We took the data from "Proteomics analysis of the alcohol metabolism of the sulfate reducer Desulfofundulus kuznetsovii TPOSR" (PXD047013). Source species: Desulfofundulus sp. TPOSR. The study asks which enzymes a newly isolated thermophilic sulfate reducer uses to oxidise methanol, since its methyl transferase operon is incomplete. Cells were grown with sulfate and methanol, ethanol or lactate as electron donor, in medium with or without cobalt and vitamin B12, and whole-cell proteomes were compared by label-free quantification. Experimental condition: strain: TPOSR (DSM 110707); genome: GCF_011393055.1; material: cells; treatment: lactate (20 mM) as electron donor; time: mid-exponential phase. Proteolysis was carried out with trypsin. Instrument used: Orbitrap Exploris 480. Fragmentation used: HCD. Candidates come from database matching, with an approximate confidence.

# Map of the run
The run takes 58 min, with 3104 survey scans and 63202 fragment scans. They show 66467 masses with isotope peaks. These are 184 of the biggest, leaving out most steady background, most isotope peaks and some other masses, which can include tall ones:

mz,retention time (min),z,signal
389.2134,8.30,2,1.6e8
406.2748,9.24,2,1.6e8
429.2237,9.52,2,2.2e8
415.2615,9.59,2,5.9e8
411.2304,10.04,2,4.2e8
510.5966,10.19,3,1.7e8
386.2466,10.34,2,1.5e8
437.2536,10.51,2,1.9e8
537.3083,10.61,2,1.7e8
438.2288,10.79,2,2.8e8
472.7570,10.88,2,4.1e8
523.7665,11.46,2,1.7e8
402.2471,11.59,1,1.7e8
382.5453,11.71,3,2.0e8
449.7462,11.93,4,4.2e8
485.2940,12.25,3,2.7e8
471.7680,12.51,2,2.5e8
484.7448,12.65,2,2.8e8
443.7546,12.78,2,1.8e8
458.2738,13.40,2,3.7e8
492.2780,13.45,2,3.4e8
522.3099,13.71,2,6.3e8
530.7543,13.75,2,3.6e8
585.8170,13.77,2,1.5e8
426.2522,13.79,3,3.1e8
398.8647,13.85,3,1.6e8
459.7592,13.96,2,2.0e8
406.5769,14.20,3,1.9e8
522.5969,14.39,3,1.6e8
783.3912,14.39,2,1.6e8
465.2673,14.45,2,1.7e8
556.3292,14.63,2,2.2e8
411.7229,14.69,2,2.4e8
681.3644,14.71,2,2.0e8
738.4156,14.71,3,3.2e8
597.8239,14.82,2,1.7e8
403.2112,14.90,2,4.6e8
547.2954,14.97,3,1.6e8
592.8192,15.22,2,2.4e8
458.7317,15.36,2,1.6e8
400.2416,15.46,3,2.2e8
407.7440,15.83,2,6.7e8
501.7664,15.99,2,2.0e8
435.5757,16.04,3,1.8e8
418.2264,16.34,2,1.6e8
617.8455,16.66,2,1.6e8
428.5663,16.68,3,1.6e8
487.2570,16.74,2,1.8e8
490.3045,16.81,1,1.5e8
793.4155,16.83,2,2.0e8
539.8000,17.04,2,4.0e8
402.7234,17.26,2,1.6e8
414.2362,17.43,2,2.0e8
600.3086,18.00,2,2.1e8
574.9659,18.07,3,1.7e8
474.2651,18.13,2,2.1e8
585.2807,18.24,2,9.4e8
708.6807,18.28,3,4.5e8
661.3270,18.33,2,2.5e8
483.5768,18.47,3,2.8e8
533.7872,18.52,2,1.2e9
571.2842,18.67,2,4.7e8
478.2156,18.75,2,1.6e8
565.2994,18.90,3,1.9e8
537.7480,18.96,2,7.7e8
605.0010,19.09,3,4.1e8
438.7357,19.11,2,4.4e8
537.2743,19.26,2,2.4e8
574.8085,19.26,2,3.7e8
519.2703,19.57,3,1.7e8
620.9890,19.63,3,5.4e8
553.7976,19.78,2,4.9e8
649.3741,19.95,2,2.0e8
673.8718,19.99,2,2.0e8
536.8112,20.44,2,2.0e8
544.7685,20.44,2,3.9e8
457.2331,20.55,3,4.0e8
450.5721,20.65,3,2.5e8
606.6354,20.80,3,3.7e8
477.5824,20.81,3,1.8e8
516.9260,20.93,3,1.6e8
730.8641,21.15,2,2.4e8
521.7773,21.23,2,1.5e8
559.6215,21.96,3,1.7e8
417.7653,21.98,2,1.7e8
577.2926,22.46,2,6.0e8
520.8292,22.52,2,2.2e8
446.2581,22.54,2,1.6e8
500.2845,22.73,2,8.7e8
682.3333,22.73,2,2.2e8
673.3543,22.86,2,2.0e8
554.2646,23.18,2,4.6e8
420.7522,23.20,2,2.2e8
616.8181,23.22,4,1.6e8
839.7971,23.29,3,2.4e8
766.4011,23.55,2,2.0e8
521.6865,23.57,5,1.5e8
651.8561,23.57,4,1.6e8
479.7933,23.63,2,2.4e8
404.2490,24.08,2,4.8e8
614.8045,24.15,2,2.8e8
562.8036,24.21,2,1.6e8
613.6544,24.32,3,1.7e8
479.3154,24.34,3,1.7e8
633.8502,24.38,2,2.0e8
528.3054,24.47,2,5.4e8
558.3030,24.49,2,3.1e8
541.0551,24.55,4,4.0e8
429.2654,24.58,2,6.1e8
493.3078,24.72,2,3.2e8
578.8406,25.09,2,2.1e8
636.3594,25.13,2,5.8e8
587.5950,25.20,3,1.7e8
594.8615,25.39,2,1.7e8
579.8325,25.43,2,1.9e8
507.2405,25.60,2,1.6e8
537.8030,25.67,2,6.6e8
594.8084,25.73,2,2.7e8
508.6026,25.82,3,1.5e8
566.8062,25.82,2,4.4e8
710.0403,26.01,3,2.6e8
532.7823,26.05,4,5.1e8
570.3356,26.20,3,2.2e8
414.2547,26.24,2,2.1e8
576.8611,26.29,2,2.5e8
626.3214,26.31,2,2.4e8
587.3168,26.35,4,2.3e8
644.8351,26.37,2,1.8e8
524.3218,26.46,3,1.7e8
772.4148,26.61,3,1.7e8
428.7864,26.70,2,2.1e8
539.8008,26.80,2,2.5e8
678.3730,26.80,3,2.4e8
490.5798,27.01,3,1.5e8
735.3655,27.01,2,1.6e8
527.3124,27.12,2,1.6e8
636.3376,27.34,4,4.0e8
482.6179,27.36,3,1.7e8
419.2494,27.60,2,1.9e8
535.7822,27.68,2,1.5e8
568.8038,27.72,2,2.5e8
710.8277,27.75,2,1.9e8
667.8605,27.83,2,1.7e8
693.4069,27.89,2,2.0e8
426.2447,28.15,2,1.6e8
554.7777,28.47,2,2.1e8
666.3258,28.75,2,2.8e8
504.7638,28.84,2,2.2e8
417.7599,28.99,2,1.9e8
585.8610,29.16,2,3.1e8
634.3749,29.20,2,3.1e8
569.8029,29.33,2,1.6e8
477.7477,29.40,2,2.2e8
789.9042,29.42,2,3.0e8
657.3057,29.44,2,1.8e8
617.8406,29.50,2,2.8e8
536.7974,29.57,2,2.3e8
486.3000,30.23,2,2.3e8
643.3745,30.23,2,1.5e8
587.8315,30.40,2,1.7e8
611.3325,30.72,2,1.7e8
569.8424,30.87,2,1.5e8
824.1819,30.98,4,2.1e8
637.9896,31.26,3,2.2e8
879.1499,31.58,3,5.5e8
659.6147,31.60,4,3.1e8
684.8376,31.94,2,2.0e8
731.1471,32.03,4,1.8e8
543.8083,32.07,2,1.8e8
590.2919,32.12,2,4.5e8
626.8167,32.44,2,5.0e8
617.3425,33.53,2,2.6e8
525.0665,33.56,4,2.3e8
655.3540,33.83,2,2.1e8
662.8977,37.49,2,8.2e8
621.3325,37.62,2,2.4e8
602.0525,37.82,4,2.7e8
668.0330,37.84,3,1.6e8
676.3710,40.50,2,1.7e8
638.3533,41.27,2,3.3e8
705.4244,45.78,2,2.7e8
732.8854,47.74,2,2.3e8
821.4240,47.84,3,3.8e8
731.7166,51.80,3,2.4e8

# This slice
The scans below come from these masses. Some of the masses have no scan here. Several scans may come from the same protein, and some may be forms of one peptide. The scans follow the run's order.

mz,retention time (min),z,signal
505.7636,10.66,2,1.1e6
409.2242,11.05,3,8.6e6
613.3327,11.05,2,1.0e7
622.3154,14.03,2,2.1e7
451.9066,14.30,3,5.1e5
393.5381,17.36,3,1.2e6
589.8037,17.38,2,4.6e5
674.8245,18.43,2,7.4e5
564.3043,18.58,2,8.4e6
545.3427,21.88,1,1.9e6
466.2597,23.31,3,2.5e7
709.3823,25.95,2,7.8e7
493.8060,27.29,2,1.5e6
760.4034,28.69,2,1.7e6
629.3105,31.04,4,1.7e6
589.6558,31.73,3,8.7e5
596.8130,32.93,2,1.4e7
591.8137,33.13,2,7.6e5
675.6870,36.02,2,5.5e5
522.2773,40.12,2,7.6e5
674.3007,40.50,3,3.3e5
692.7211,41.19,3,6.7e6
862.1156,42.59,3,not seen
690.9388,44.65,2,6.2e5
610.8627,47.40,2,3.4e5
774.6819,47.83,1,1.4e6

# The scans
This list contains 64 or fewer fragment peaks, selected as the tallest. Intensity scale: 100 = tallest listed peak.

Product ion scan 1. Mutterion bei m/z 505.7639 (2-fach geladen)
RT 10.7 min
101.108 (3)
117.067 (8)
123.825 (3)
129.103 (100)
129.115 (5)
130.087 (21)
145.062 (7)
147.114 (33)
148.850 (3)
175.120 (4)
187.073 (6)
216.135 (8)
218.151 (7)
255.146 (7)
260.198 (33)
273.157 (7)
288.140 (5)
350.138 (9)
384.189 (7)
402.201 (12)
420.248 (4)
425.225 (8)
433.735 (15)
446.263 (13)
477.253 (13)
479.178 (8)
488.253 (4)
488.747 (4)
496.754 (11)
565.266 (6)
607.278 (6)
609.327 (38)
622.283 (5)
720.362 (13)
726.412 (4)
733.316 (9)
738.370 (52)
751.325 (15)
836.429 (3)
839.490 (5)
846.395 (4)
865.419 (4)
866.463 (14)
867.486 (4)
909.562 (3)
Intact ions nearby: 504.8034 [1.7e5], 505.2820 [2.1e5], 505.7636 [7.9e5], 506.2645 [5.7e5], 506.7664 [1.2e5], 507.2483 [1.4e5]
Assignment: GSKEYGEIK (confident, 99%)
Interpreted peaks: 101.11 [imm K], 117.07 [a2], 129.10 [y1-H2O], 130.09 [y1-NH3], 145.06 [b2], 147.11 [y1], 187.07 [internal-GE], 216.14 [internal-SK], 255.15 [b3-H2O], 260.20 [y2], 273.16 [b3], 350.14 [internal-EYG], 384.19 [b4-H2O], 402.20 [b4], 425.23 [y7-NH3^2], 433.74 [y7^2], 446.26 [y4], 477.25 [y8^2], 479.18 [internal-EYGE], 496.75 [precursor-H2O^2], 565.27 [b5], 609.33 [y5], 622.28 [b6], 720.36 [y6-H2O], 733.32 [b7-H2O], 738.37 [y6], 751.33 [b7], 846.40 [b8-H2O], 866.46 [y7]

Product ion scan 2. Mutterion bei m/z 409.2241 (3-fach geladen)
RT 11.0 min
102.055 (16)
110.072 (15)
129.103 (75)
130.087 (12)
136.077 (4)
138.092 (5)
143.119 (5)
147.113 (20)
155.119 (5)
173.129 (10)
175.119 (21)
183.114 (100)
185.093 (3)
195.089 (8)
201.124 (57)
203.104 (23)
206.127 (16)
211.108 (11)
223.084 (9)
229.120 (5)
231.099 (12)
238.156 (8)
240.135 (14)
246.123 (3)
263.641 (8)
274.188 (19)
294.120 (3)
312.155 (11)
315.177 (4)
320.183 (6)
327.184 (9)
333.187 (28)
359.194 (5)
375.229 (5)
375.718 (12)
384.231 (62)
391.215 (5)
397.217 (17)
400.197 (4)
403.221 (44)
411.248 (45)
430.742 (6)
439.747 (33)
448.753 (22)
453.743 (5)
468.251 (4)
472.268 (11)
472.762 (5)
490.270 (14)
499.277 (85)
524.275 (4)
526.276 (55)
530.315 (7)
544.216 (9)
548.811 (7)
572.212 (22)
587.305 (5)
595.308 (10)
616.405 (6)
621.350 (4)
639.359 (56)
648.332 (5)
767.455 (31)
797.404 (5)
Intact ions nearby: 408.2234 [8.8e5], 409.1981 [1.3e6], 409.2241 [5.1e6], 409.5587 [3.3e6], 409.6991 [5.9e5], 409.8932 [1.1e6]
Assignment: EVTEKIS(+27.99)HVR (fairly confident, 90%)
Interpreted peaks: 102.06 [a1], 110.07 [imm H], 175.12 [y1], 201.12 [a2], 203.10 [internal-TE-CO], 206.13 [y3^2], 211.11 [b2-H2O], 229.12 [b2], 231.10 [internal-TE], 263.64 [y4^2], 274.19 [y2], 312.16 [b3-H2O], 320.18 [y5^2], 333.19 [y8^3], 359.19 [internal-TEK], 375.23 [y6-H2O^2], 375.72 [y6-NH3^2], 384.23 [y6^2], 403.22 [precursor-H2O^3], 411.25 [y3], 439.75 [y7-H2O^2], 448.75 [y7^2], 490.27 [y8-H2O^2], 499.28 [y8^2], 526.28 [y4], 548.81 [y9^2], 587.31 [b5], 621.35 [y5-H2O], 639.36 [y5], 767.46 [y6], 797.40 [b7-H2O]

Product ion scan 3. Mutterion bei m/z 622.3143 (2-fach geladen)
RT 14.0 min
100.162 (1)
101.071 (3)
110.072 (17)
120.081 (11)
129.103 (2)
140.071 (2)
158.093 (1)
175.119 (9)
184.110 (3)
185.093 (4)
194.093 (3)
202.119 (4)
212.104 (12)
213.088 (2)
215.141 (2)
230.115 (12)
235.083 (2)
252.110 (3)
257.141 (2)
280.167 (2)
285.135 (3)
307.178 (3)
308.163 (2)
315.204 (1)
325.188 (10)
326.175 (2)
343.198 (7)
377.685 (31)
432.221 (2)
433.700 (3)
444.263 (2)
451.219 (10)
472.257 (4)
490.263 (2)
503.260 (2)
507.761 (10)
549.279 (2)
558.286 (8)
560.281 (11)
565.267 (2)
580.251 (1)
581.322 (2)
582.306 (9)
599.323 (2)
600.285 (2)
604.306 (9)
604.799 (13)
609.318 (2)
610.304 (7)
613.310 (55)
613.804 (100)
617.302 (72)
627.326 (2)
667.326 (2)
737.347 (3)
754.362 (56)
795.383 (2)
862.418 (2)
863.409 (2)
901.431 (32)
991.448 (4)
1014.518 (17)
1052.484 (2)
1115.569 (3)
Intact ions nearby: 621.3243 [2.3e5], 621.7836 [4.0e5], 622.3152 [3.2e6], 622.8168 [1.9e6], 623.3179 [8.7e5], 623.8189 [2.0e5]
Assignment: QTLFHGGAQER (confident, 99%)
Interpreted peaks: 101.07 [a1], 110.07 [imm H], 120.08 [imm F], 158.09 [y1-NH3], 175.12 [y1], 202.12 [a2], 212.10 [b2-H2O], 213.09 [b2-NH3], 215.14 [internal-TL], 230.12 [b2], 252.11 [internal-HGG], 257.14 [internal-FH-CO], 285.14 [internal-FH], 315.20 [a3], 325.19 [b3-H2O], 326.18 [b3-NH3], 343.20 [b3], 377.69 [y7^2], 432.22 [y3], 451.22 [y8^2], 472.26 [b4-H2O], 490.26 [b4], 503.26 [y4], 507.76 [y9^2], 549.28 [y10-H2O^2], 558.29 [y10^2], 560.28 [y5], 609.32 [b5-H2O], 610.30 [b5-NH3], 613.31 [precursor-H2O^2], 613.80 [precursor-NH3^2], 617.30 [y6], 627.33 [b5], 667.33 [b6-NH3], 754.36 [y7], 795.38 [b8-NH3], 901.43 [y8], 1014.52 [y9], 1052.48 [b10-NH3], 1115.57 [y10]

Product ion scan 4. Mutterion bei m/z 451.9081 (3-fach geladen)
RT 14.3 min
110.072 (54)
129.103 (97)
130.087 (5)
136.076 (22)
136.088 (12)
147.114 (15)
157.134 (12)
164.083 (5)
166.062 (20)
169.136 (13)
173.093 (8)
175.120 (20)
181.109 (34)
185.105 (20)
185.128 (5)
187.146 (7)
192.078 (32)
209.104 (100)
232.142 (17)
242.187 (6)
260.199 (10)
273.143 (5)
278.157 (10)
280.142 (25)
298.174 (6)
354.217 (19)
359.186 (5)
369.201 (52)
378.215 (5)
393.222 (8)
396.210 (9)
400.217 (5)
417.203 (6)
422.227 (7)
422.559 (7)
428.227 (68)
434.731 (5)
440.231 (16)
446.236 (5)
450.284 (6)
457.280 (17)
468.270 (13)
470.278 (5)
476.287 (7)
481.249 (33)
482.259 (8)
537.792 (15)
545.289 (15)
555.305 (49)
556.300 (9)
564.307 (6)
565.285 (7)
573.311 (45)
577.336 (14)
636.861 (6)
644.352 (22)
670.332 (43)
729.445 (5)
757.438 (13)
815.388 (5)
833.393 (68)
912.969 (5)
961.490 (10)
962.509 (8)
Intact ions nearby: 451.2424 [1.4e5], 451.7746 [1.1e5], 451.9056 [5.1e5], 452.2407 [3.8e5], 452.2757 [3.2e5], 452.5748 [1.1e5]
Assignment: AHALKYDSVHGR (confident, 99%)
Interpreted peaks: 110.07 [imm H], 136.08 [imm Y], 157.13 [internal-AL-CO], 175.12 [y1], 181.11 [a2], 185.11 [y3^2], 185.13 [internal-AL], 209.10 [b2], 232.14 [y2], 242.19 [internal-LK], 278.16 [y5^2], 280.14 [b3], 369.20 [y3], 393.22 [b4], 417.20 [y7^2], 428.23 [y11^3], 446.24 [precursor-NH3^3], 450.28 [internal-HALK], 468.27 [y4], 476.29 [internal-ALKY], 481.25 [y8^2], 537.79 [y9^2], 555.31 [y5], 564.31 [y10-H2O^2], 573.31 [y10^2], 670.33 [y6], 815.39 [y7-H2O], 833.39 [y7], 961.49 [y8]

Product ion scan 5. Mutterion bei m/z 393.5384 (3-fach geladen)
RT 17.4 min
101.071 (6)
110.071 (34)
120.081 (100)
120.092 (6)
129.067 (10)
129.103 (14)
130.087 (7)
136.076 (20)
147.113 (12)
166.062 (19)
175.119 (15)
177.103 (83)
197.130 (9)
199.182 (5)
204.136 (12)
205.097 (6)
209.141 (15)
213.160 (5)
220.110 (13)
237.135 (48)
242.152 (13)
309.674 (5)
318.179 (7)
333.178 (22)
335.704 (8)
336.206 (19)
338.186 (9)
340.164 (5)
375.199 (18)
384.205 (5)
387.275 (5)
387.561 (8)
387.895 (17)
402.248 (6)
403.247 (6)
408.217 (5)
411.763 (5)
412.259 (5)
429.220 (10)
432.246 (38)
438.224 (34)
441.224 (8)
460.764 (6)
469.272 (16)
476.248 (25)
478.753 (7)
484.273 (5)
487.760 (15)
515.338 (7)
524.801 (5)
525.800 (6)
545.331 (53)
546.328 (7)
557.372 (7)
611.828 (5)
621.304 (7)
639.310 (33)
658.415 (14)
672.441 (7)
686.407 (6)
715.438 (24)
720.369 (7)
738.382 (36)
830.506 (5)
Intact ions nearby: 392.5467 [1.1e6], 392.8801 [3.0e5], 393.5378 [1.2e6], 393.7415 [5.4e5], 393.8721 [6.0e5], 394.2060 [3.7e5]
Assignment: GFVHVYTGNGK (confident, 99%)
Interpreted peaks: 110.07 [imm H], 120.08 [imm F], 129.10 [y1-H2O], 130.09 [y1-NH3], 136.08 [imm Y], 147.11 [y1], 177.10 [a2], 204.14 [y2], 205.10 [b2], 209.14 [internal-VH-CO], 237.14 [internal-VH], 318.18 [y3], 336.21 [internal-VHV], 375.20 [y4], 384.21 [internal-FVH], 429.22 [y8-H2O^2], 438.22 [y8^2], 441.22 [b4], 476.25 [y5], 478.75 [y9-H2O^2], 487.76 [y9^2], 621.30 [y6-H2O], 639.31 [y6], 720.37 [y7-H2O], 738.38 [y7]

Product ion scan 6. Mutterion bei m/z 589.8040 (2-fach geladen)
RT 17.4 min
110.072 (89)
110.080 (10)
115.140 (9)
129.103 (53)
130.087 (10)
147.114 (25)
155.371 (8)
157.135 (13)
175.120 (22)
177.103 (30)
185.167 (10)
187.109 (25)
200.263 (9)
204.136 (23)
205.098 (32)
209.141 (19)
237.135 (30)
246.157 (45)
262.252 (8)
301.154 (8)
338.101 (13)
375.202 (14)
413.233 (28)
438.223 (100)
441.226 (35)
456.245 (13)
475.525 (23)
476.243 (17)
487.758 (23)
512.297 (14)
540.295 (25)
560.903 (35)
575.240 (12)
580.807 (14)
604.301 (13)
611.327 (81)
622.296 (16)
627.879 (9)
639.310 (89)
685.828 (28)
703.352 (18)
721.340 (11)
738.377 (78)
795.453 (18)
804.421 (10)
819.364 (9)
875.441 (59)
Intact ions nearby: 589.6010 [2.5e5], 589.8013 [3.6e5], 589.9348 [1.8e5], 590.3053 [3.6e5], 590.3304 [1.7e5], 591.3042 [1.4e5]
The same neutral mass as scan 5, at another charge and at about the same time. Shared peaks include scan 5's y1, y2, y4, y5, y6, y7, y8^2 and y9^2.
Assignment: GFVHVYTGNGK (confident, 99%)
Interpreted peaks: 110.07 [imm H], 129.10 [y1-H2O], 130.09 [y1-NH3], 147.11 [y1], 177.10 [a2], 187.11 [y2-NH3], 204.14 [y2], 205.10 [b2], 209.14 [internal-VH-CO], 237.14 [internal-VH], 301.15 [y3-NH3], 375.20 [y4], 413.23 [a4], 438.22 [y8^2], 441.23 [b4], 476.24 [y5], 487.76 [y9^2], 512.30 [a5], 540.30 [b5], 580.81 [precursor-H2O^2], 639.31 [y6], 703.35 [b6], 721.34 [y7-NH3], 738.38 [y7], 875.44 [y8]

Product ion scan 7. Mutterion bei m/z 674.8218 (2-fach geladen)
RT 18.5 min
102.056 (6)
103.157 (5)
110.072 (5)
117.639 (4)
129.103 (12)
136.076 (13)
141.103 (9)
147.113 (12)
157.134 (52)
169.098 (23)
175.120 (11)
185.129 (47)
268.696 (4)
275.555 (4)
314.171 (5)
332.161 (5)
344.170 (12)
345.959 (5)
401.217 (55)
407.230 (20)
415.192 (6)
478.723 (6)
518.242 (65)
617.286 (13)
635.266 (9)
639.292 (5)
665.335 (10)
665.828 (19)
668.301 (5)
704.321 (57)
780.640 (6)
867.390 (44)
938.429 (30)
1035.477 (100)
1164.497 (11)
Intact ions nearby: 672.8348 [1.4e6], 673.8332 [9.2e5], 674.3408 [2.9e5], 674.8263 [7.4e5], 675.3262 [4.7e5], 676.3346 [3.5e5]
Assignment: ALEPAYSTDPER (fairly confident, 90%)
Interpreted peaks: 102.06 [imm E], 136.08 [imm Y], 141.10 [internal-PA-CO], 157.13 [a2], 169.10 [internal-PA], 175.12 [y1], 185.13 [b2], 314.17 [b3], 332.16 [internal-PAY], 401.22 [y3], 518.24 [y9^2], 617.29 [y5], 635.27 [internal-PAYSTD], 665.83 [precursor-H2O^2], 704.32 [y6], 867.39 [y7], 938.43 [y8], 1035.48 [y9]

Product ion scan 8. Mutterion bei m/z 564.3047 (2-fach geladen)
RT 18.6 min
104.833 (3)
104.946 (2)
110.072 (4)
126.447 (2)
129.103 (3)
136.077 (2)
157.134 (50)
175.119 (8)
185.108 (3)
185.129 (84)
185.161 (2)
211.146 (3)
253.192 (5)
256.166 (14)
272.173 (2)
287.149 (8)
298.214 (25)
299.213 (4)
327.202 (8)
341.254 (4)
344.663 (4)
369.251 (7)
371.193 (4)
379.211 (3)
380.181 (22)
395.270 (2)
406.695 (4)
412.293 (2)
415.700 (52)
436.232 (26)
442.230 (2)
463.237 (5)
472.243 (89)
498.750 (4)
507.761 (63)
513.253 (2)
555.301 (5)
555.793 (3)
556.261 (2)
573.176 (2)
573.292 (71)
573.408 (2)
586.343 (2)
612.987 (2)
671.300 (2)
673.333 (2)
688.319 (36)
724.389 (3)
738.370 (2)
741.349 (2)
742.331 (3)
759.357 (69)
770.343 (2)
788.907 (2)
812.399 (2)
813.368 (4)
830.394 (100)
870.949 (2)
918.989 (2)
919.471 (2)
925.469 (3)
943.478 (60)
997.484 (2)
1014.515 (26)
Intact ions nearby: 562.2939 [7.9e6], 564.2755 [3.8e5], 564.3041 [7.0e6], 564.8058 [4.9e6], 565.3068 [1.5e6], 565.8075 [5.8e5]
Assignment: IALAADHGGFR (confident, 99%)
Interpreted peaks: 110.07 [imm H], 157.13 [a2], 175.12 [y1], 185.13 [b2], 256.17 [internal-ALA], 287.15 [y5^2], 298.21 [b3], 327.20 [internal-ALAA], 341.25 [a4], 344.66 [y6^2], 369.25 [b4], 371.19 [internal-LAAD], 379.21 [y3], 380.18 [y7^2], 406.70 [y8-H2O^2], 415.70 [y8^2], 436.23 [y4], 463.24 [y9-H2O^2], 472.24 [y9^2], 507.76 [y10^2], 555.30 [precursor-H2O^2], 555.79 [precursor-NH3^2], 556.26 [y5-NH3], 573.29 [y5], 688.32 [y6], 741.35 [y7-H2O], 742.33 [y7-NH3], 759.36 [y7], 813.37 [y8-NH3], 830.39 [y8], 925.47 [y9-H2O], 943.48 [y9], 997.48 [y10-NH3], 1014.52 [y10]

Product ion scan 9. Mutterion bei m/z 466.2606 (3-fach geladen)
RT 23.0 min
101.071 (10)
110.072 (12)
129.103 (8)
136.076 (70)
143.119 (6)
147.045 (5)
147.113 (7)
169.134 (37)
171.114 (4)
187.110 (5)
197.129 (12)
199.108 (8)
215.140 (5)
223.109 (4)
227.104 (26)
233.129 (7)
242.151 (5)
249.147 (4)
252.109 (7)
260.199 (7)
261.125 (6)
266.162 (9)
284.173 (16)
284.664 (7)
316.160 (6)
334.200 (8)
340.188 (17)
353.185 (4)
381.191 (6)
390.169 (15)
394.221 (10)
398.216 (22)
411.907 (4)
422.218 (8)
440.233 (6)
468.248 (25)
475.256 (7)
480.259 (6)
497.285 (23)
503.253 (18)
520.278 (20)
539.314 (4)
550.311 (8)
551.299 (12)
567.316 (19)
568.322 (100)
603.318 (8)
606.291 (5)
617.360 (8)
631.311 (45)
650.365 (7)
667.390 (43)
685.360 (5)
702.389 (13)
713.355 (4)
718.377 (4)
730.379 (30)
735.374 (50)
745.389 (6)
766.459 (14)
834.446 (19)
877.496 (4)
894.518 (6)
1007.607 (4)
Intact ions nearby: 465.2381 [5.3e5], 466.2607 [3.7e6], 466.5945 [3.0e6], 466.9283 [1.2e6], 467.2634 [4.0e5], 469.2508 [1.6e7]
Assignment: YPEIQVVAVNHK (confident, 99%)
Interpreted peaks: 101.07 [imm Q], 110.07 [imm H], 129.10 [y1-H2O], 136.08 [imm Y], 143.12 [internal-VA-CO], 147.11 [y1], 171.11 [internal-VA], 199.11 [internal-PE-CO], 227.10 [internal-PE], 233.13 [a2], 242.15 [internal-IQ], 249.15 [y4^2], 252.11 [internal-NH], 261.13 [b2], 266.16 [y2-H2O], 284.17 [y2], 284.66 [y5^2], 334.20 [y6^2], 340.19 [internal-PEI], 381.19 [y3-NH3], 390.17 [b3], 398.22 [y3], 411.91 [y11^3], 422.22 [internal-AVNH], 468.25 [internal-PEIQ], 475.26 [a4], 480.26 [y4-NH3], 497.29 [y4], 503.25 [b4], 551.30 [y5-NH3], 567.32 [internal-PEIQV], 568.32 [y5], 603.32 [a5], 631.31 [b5], 650.37 [y6-NH3], 667.39 [y6], 702.39 [a6], 713.36 [b6-NH3], 730.38 [b6], 766.46 [y7], 877.50 [y8-NH3], 894.52 [y8], 1007.61 [y9]

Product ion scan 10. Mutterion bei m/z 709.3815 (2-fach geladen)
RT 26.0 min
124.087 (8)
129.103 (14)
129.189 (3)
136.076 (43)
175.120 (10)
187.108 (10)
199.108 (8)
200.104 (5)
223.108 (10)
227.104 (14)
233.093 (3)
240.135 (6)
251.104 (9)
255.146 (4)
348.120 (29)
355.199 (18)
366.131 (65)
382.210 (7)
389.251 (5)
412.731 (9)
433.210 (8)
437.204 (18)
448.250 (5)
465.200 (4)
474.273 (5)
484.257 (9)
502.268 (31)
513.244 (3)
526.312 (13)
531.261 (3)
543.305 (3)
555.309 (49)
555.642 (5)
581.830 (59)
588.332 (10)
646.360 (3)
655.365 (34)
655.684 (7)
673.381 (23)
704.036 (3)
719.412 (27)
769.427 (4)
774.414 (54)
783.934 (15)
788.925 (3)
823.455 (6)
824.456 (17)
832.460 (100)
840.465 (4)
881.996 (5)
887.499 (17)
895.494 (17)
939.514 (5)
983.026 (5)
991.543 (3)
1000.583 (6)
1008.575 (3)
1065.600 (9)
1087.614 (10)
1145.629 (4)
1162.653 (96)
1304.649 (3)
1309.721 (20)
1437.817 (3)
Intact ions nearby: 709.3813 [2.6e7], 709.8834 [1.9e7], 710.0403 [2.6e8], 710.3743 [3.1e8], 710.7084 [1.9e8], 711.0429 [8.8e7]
Assignment: AAGMSIIPTTTGAAR (fairly confident, 90%)
Interpreted peaks: 175.12 [y1], 200.10 [b3], 531.26 [b6], 774.41 [y8], 887.50 [y9], 1000.58 [y10], 1087.61 [y11]

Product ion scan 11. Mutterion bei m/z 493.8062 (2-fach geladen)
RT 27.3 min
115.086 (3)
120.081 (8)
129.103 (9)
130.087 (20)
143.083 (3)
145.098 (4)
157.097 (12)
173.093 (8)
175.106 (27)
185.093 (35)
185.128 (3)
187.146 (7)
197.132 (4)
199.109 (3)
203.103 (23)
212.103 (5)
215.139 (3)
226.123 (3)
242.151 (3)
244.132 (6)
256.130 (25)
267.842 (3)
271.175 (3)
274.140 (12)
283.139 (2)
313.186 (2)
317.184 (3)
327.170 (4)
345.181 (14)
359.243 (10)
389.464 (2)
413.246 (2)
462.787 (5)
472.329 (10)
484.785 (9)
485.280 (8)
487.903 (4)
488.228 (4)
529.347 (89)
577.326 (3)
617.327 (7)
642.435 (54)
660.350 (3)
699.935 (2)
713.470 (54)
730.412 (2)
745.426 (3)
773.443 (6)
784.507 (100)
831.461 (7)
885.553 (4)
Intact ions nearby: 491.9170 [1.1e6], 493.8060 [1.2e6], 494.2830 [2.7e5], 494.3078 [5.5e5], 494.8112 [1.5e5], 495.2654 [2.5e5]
Assignment: TTAALGLALR (confident, 99%)
Interpreted peaks: 115.09 [internal-AA-CO], 143.08 [internal-AA], 145.10 [internal-TA-CO], 173.09 [internal-TA], 175.11 [a2], 185.09 [b2-H2O], 185.13 [internal-AL], 203.10 [b2], 242.15 [internal-ALG], 244.13 [internal-TAA], 256.13 [b3-H2O], 271.18 [y2-NH3], 274.14 [b3], 313.19 [internal-AALG], 317.18 [a4], 327.17 [b4-H2O], 345.18 [b4], 359.24 [y3], 472.33 [y4], 529.35 [y5], 642.44 [y6], 713.47 [y7], 784.51 [y8], 885.55 [y9]

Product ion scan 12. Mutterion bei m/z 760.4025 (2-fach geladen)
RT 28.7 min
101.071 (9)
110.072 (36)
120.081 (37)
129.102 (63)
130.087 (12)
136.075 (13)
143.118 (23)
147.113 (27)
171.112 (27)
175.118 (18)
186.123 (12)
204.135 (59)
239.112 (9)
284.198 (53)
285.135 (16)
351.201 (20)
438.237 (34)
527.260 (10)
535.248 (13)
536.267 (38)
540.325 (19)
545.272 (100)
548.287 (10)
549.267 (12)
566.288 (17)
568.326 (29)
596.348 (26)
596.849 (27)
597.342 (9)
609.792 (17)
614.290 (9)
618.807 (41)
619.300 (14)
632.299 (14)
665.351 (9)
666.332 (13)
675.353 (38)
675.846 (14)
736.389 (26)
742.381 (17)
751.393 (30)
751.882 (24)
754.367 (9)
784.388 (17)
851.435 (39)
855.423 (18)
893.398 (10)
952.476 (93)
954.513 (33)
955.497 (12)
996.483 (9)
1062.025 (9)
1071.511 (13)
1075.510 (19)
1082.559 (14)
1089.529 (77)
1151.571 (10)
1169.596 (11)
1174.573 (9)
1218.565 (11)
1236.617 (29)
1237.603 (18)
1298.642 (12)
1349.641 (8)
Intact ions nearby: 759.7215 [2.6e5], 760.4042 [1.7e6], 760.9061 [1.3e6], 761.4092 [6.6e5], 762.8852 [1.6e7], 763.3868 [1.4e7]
Assignment: GILFHTDAVQSFGK (confident, 99%)
Interpreted peaks: 101.07 [imm Q], 110.07 [imm H], 120.08 [imm F], 129.10 [y1-H2O], 130.09 [y1-NH3], 143.12 [a2], 147.11 [y1], 171.11 [b2], 186.12 [y2-H2O], 204.14 [y2], 239.11 [internal-HT], 284.20 [b3], 285.14 [internal-FH], 351.20 [y3], 438.24 [y4], 536.27 [y10-H2O^2], 545.27 [y10^2], 548.29 [y5-H2O], 549.27 [y5-NH3], 566.29 [y5], 568.33 [b5], 609.79 [y11-H2O^2], 618.81 [y11^2], 665.35 [y6], 666.33 [y12-H2O^2], 675.35 [y12^2], 736.39 [y7], 751.39 [precursor-H2O^2], 751.88 [precursor-NH3^2], 784.39 [b7], 851.44 [y8], 855.42 [b8], 952.48 [y9], 954.51 [b9], 1071.51 [y10-H2O], 1082.56 [b10], 1089.53 [y10], 1151.57 [b11-H2O], 1169.60 [b11], 1236.62 [y11], 1298.64 [b12-H2O]

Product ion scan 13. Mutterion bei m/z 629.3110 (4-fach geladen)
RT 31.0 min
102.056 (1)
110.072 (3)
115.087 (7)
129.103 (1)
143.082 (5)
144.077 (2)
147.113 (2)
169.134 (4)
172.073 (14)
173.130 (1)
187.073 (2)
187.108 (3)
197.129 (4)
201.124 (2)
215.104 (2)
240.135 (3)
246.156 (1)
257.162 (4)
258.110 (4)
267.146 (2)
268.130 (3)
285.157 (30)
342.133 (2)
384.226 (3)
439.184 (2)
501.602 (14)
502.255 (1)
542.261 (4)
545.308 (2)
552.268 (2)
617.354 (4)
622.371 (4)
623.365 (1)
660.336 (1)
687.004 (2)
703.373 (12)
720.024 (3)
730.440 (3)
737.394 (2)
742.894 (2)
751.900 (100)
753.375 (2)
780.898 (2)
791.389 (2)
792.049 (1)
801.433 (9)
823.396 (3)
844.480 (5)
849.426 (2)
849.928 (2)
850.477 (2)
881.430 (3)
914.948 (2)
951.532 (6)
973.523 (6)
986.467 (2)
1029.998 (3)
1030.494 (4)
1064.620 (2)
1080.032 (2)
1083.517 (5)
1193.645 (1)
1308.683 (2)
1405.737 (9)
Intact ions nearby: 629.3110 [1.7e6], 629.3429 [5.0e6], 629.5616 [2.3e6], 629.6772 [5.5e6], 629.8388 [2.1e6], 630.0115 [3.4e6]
Assignment: AADVVTEMHLINHPYYDGVE(+14.02)AR (leaning, 80%); alternatively AADVVTEMHLINHPYYD(+14.02)GVEAR (doubtful, 5%)
Interpreted peaks for the first candidate: 102.06 [imm E], 110.07 [imm H], 115.09 [a2], 143.08 [b2], 246.16 [y2], 258.11 [b3], 542.26 [y9^2], 545.31 [y5], 660.34 [y6], 687.00 [y17^3], 720.02 [y18^3], 780.90 [y13^2], 791.39 [y20^3], 823.40 [y7], 849.43 [y14^2], 849.93 [y14^2 iso1], 914.95 [y15^2], 986.47 [y8], 1030.00 [y17^2], 1030.49 [y17^2 iso1], 1083.52 [y9]

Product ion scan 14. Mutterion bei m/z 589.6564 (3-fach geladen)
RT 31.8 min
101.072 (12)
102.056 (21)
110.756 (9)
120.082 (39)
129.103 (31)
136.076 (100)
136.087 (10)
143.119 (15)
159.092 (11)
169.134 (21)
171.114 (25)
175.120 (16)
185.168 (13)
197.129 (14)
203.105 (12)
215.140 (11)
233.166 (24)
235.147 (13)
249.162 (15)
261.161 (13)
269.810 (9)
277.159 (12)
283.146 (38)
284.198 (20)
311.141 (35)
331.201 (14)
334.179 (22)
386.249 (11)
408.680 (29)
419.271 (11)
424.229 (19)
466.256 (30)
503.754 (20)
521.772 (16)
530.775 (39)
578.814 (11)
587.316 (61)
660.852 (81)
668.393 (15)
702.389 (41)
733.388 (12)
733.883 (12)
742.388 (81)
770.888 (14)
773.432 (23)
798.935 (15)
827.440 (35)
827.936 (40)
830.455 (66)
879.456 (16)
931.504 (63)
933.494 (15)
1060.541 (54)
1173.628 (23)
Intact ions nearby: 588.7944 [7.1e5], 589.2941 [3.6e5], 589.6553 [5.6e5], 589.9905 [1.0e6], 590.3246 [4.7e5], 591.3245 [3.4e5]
Assignment: unknown

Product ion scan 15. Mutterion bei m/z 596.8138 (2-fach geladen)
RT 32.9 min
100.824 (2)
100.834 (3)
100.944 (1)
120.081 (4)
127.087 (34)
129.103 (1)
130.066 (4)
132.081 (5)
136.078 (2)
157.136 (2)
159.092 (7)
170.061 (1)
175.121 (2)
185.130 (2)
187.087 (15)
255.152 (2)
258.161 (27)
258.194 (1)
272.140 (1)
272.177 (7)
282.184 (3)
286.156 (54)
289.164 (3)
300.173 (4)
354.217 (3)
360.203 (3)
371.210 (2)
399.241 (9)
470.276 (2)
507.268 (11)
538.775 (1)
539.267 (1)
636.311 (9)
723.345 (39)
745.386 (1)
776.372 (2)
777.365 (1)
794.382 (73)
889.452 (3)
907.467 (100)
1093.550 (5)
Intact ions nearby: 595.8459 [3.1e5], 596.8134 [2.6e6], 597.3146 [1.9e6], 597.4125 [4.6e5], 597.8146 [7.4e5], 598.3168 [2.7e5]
Assignment: VWLASQ(+0.98)FAGGR (confident, 99%)
Interpreted peaks: 120.08 [imm F], 157.14 [internal-LA-CO], 159.09 [imm W], 175.12 [y1], 185.13 [internal-LA], 258.16 [a2], 272.14 [y3-NH3], 272.18 [internal-WL-CO], 286.16 [b2], 289.16 [y3], 300.17 [internal-WL], 360.20 [y4], 371.21 [internal-WLA], 399.24 [b3], 470.28 [b4], 507.27 [y5], 636.31 [y6], 723.35 [y7], 776.37 [y8-H2O], 777.37 [y8-NH3], 794.38 [y8], 889.45 [y9-H2O], 907.47 [y9], 1093.55 [y10]

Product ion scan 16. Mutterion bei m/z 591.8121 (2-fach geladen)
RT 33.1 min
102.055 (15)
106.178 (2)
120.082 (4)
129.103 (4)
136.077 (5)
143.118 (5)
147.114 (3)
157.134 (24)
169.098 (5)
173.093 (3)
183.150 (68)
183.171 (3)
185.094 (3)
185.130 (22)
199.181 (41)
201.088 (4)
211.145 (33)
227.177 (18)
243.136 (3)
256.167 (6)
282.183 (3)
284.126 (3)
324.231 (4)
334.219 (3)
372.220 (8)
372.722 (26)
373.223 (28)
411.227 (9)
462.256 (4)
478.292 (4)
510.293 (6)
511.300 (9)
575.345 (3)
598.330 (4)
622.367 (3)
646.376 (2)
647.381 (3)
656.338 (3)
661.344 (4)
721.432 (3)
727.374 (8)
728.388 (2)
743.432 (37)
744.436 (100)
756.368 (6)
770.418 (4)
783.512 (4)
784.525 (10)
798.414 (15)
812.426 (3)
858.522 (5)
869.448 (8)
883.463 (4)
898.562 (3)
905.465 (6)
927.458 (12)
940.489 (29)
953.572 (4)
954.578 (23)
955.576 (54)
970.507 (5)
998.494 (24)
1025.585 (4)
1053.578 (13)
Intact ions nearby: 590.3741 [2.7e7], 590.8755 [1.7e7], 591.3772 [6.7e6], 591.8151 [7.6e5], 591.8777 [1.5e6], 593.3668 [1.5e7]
Assignment: no peptide assigned
Seems to contain ions of: ILPIPAIEVSK (2+, m/z 590.38): 147.11 [y1], 227.18 [b2], 324.23 [b3], 462.26 [y4], 646.38 [y6], 743.43 [y7], 953.57 [y9]

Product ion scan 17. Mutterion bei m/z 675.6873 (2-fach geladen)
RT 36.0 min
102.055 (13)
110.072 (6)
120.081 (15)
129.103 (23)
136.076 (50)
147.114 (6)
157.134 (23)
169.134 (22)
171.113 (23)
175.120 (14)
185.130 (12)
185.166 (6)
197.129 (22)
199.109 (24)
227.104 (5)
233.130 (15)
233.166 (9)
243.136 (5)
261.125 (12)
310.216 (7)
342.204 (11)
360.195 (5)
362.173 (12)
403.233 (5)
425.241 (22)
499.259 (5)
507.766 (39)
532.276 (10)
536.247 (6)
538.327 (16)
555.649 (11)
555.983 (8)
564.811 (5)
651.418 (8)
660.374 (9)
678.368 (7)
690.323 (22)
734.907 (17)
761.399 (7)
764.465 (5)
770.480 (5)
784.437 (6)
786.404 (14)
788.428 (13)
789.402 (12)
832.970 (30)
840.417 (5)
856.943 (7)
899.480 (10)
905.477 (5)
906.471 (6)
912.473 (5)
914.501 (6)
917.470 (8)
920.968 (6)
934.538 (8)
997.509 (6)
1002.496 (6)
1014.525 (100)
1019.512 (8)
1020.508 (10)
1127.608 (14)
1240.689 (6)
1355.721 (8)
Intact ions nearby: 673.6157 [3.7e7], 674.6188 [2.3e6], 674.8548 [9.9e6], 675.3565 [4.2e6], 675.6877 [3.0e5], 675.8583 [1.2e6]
Assignment: no confident match
Seems to contain ions of: TPYPVIDLLPEQKELDR (3+, m/z 676.04): 175.12 [y1], 199.11 [b2], 362.17 [b3], 403.23 [y3], 532.28 [y4], 786.40 [b7], 788.43 [y6], 917.47 [y7], 1014.53 [y8], 1127.61 [y9], 1240.69 [y10], 1355.72 [y11]

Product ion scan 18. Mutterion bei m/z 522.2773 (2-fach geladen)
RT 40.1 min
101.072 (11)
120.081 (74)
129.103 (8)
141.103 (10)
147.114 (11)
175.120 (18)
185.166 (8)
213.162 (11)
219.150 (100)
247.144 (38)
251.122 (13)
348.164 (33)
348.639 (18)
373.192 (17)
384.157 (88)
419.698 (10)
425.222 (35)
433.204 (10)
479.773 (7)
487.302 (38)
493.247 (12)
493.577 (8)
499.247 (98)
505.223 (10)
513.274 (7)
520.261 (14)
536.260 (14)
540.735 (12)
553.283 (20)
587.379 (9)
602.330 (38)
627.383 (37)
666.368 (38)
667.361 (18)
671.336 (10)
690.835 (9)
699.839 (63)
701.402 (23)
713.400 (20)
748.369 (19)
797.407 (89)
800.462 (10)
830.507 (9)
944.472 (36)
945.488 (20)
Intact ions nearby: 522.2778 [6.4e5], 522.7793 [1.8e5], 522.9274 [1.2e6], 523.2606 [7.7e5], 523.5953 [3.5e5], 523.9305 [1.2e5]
Assignment: VFMLQFMK (confident, 99%)
Interpreted peaks: 101.07 [imm Q], 120.08 [imm F], 129.10 [y1-H2O], 147.11 [y1], 219.15 [a2], 247.14 [b2], 373.19 [internal-MLQ], 425.22 [y3], 513.27 [precursor-H2O^2], 520.26 [internal-FMLQ], 536.26 [y4-NH3], 553.28 [y4], 666.37 [y5], 797.41 [y6], 944.47 [y7]

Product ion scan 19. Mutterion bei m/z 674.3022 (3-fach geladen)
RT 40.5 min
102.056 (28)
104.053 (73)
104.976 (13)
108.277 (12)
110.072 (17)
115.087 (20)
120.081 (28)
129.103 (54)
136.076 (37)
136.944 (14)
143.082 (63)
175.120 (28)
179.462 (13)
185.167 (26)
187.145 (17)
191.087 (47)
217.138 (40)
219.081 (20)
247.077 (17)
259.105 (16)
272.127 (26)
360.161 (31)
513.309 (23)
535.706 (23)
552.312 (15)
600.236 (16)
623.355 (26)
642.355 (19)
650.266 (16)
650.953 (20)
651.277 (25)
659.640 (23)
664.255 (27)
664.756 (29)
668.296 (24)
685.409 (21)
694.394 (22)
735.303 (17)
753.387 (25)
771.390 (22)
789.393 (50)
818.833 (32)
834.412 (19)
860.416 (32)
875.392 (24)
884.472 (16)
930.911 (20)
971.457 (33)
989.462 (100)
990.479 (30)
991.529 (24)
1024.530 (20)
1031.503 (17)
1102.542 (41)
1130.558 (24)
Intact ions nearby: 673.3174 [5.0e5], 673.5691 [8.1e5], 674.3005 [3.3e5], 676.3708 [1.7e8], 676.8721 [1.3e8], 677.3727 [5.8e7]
Assignment: AAELAMANMEQEAAYLTR plus a potassium ion in place of a proton (+37.956 Da), site not determined (tentative, 40%)
Interpreted peaks: 102.06 [imm E], 104.05 [imm M], 115.09 [a2], 136.08 [imm Y], 143.08 [b2], 175.12 [y1], 272.13 [b3], 552.31 [y4], 623.36 [y5], 668.30 [precursor-H2O^3], 694.39 [y6], 875.39 [y15^2], 930.91 [y16-H2O^2], 971.46 [y8-H2O], 989.46 [y8]

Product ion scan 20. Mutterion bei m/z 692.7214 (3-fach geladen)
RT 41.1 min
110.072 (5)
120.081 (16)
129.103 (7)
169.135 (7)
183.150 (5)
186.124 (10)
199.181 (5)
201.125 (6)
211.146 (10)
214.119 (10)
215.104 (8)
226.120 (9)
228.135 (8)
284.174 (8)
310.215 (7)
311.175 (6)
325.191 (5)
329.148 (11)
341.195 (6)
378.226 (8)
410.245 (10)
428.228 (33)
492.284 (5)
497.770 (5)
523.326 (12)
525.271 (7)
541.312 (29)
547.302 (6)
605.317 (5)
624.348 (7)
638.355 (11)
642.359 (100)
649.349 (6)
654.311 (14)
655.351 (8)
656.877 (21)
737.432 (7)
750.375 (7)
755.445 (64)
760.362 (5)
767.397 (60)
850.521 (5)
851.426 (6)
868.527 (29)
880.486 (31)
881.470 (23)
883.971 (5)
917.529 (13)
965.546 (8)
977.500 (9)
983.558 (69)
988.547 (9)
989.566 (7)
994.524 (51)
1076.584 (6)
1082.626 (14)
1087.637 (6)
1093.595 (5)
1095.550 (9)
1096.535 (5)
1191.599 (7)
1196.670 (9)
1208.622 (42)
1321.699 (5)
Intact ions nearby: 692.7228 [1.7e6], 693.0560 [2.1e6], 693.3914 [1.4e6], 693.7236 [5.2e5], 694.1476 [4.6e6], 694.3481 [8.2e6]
Assignment: IPVNVDELNVDLLTISGHK (fairly confident, 95%)
Interpreted peaks: 110.07 [imm H], 129.10 [y1-H2O], 183.15 [a2], 186.12 [internal-VN-CO], 201.13 [internal-IS], 211.15 [b2], 214.12 [internal-VN], 215.10 [internal-VD], 228.14 [internal-LN], 284.17 [y2], 310.22 [b3], 311.18 [internal-PVN], 329.15 [internal-NVD], 341.20 [y3], 378.23 [y7^2], 410.25 [internal-PVNV], 428.23 [y4], 492.28 [y9^2], 523.33 [b5], 525.27 [internal-PVNVD], 541.31 [y5], 624.35 [y6-H2O], 638.36 [b6], 642.36 [y6], 654.31 [internal-PVNVDE], 737.43 [y7-H2O], 750.38 [b7-NH3], 755.45 [y7], 767.40 [b7], 850.52 [y8-H2O], 868.53 [y8], 880.49 [b8], 883.97 [y16^2], 965.55 [y9-H2O], 977.50 [b9-NH3], 983.56 [y9], 994.52 [b9], 1082.63 [y10], 1093.60 [b10], 1191.60 [b11-NH3], 1196.67 [y11], 1208.62 [b11], 1321.70 [b12]

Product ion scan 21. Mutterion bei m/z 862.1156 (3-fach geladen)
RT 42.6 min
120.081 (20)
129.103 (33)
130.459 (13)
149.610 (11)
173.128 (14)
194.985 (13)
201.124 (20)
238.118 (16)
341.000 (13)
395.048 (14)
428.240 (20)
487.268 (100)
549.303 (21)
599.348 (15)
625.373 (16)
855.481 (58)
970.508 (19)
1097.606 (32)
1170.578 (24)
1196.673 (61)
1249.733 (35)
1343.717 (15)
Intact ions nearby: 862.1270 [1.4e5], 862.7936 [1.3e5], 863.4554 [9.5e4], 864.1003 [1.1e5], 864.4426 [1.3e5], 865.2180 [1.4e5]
Assignment: SLVVNDREIAVFAEADPASIPWGK (fairly confident, 90%)
Interpreted peaks: 120.08 [imm F], 129.10 [y1-H2O], 173.13 [a2], 201.12 [b2], 428.24 [y8^2], 487.27 [y4], 549.30 [b10^2], 855.48 [y8], 970.51 [y9], 1097.61 [b10], 1170.58 [y11], 1196.67 [b11], 1343.72 [b12]

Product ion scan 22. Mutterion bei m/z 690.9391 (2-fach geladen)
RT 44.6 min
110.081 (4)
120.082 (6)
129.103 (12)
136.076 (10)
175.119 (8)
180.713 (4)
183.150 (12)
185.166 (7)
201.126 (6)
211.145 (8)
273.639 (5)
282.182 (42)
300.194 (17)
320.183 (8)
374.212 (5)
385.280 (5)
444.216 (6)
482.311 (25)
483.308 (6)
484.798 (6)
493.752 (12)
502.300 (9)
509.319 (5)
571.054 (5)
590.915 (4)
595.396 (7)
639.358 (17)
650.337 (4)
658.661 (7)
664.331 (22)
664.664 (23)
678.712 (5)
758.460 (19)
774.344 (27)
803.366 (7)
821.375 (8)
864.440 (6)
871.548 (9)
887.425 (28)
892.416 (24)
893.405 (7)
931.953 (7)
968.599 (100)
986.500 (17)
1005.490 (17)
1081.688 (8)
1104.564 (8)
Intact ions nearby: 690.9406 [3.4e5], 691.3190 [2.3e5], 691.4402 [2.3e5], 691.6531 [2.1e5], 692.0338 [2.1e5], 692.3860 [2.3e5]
Assignment: LSVIPIYIPPLR (confident, 99%)
Interpreted peaks: 136.08 [imm Y], 175.12 [y1], 183.15 [internal-IP-CO], 201.13 [b2], 211.15 [internal-IP], 282.18 [b3-H2O], 300.19 [b3], 374.21 [internal-PIY], 482.31 [y4], 484.80 [y8^2], 595.40 [y5], 758.46 [y6], 871.55 [y7], 968.60 [y8], 1081.69 [y9]

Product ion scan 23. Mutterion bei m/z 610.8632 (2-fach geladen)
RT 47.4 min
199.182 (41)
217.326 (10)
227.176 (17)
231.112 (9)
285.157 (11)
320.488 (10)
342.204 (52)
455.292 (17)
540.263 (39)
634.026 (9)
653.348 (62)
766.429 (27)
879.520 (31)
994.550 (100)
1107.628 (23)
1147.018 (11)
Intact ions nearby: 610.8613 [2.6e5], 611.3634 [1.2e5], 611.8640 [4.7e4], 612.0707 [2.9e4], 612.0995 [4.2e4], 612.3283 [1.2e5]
Assignment: ILDLILYMAR (confident, 99%)
Interpreted peaks: 199.18 [a2], 227.18 [b2], 342.20 [b3], 455.29 [b4], 540.26 [y4], 653.35 [y5], 766.43 [y6], 879.52 [y7], 994.55 [y8], 1107.63 [y9]

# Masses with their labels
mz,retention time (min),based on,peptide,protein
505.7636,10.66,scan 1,GSKEYGEIK,Cob(I)alamin adenosyltransferase (A0A1M6CJS3)
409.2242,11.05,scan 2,EVTEKIS(+27.99)HVR,iscS
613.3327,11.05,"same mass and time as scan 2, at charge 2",EVTEKIS(+27.99)HVR,iscS
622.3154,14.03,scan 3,QTLFHGGAQER,iscS
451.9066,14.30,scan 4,AHALKYDSVHGR,Glyceraldehyde-3-phosphate dehydrogenase (A0A1M6C463)
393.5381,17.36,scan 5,GFVHVYTGNGK,Cob(I)alamin adenosyltransferase (A0A1M6CJS3)
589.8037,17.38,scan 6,GFVHVYTGNGK,Cob(I)alamin adenosyltransferase (A0A1M6CJS3)
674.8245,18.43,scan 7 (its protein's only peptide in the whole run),ALEPAYSTDPER,spoIIAB (rests on one peptide)
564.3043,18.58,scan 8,IALAADHGGFR,Ribose 5-phosphate isomerase B (A0A1M6HMZ6)
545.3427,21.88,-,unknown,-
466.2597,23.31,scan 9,YPEIQVVAVNHK,Glyceraldehyde-3-phosphate dehydrogenase (A0A1M6C463)
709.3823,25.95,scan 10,AAGMSIIPTTTGAAR,Glyceraldehyde-3-phosphate dehydrogenase (A0A1M6C463)
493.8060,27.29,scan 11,TTAALGLALR,Cob(I)alamin adenosyltransferase (A0A1M6CJS3)
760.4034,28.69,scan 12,GILFHTDAVQSFGK,iscS
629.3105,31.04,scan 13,AADVVTEMHLINHPYYDGVE(+14.02)AR (site uncertain),Cob(I)alamin adenosyltransferase (A0A1M6CJS3)
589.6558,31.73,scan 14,unknown,-
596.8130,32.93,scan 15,VWLASQ(+0.98)FAGGR,Ribose 5-phosphate isomerase B (A0A1M6HMZ6)
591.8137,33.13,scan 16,unknown,-
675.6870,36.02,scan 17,unknown,-
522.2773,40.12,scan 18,VFMLQFMK,Cob(I)alamin adenosyltransferase (A0A1M6CJS3)
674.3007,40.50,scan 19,"AAELAMANMEQEAAYLTR and a potassium ion in place of a proton (+37.956 Da), position not fixed by the fragments (only a guess)","iscS, if the peptide is right"
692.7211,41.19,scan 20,IPVNVDELNVDLLTISGHK,iscS
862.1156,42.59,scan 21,SLVVNDREIAVFAEADPASIPWGK,Glyceraldehyde-3-phosphate dehydrogenase (A0A1M6C463)
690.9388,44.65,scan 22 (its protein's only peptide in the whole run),LSVIPIYIPPLR,"Transcriptional regulator containing PAS, AAA-type ATPase, and DNA-binding Fis domains (A0A1M6F6C1) (rests on one peptide)"
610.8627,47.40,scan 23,ILDLILYMAR,Glyceraldehyde-3-phosphate dehydrogenase (A0A1M6C463)
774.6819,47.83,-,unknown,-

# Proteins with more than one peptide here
- Scans 1, 5, 6, 11, 13 and 18: 5 peptides of Cob(I)alamin adenosyltransferase (SAMN02745219_00706, A0A1M6CJS3, Desulfofundulus thermosubterraneus). These scans cover residues 9-19, 22-31, 39-55 and 153-174 of its 179 residues.
- Scans 2, 3, 12 and 20: 4 peptides of Cysteine desulfurase IscS (iscS, A0A1M6IDC8, Desulfofundulus thermosubterraneus). These scans cover residues 171-203, 223-233 and 276-285 of its 408 residues. Scan 19 may belong here too.
- Scans 4, 9, 10, 21 and 23: 5 peptides of Glyceraldehyde-3-phosphate dehydrogenase (SAMN02745219_00590, A0A1M6C463, Desulfofundulus thermosubterraneus). These scans cover residues 24-35, 50-61, 72-95, 208-222 and 331-340 of its 343 residues.
- Scans 8 and 15: 2 peptides of Ribose 5-phosphate isomerase B (SAMN02745219_02053, A0A1M6HMZ6, Desulfofundulus thermosubterraneus). These scans cover residues 3-13 and 122-132 of its 196 residues.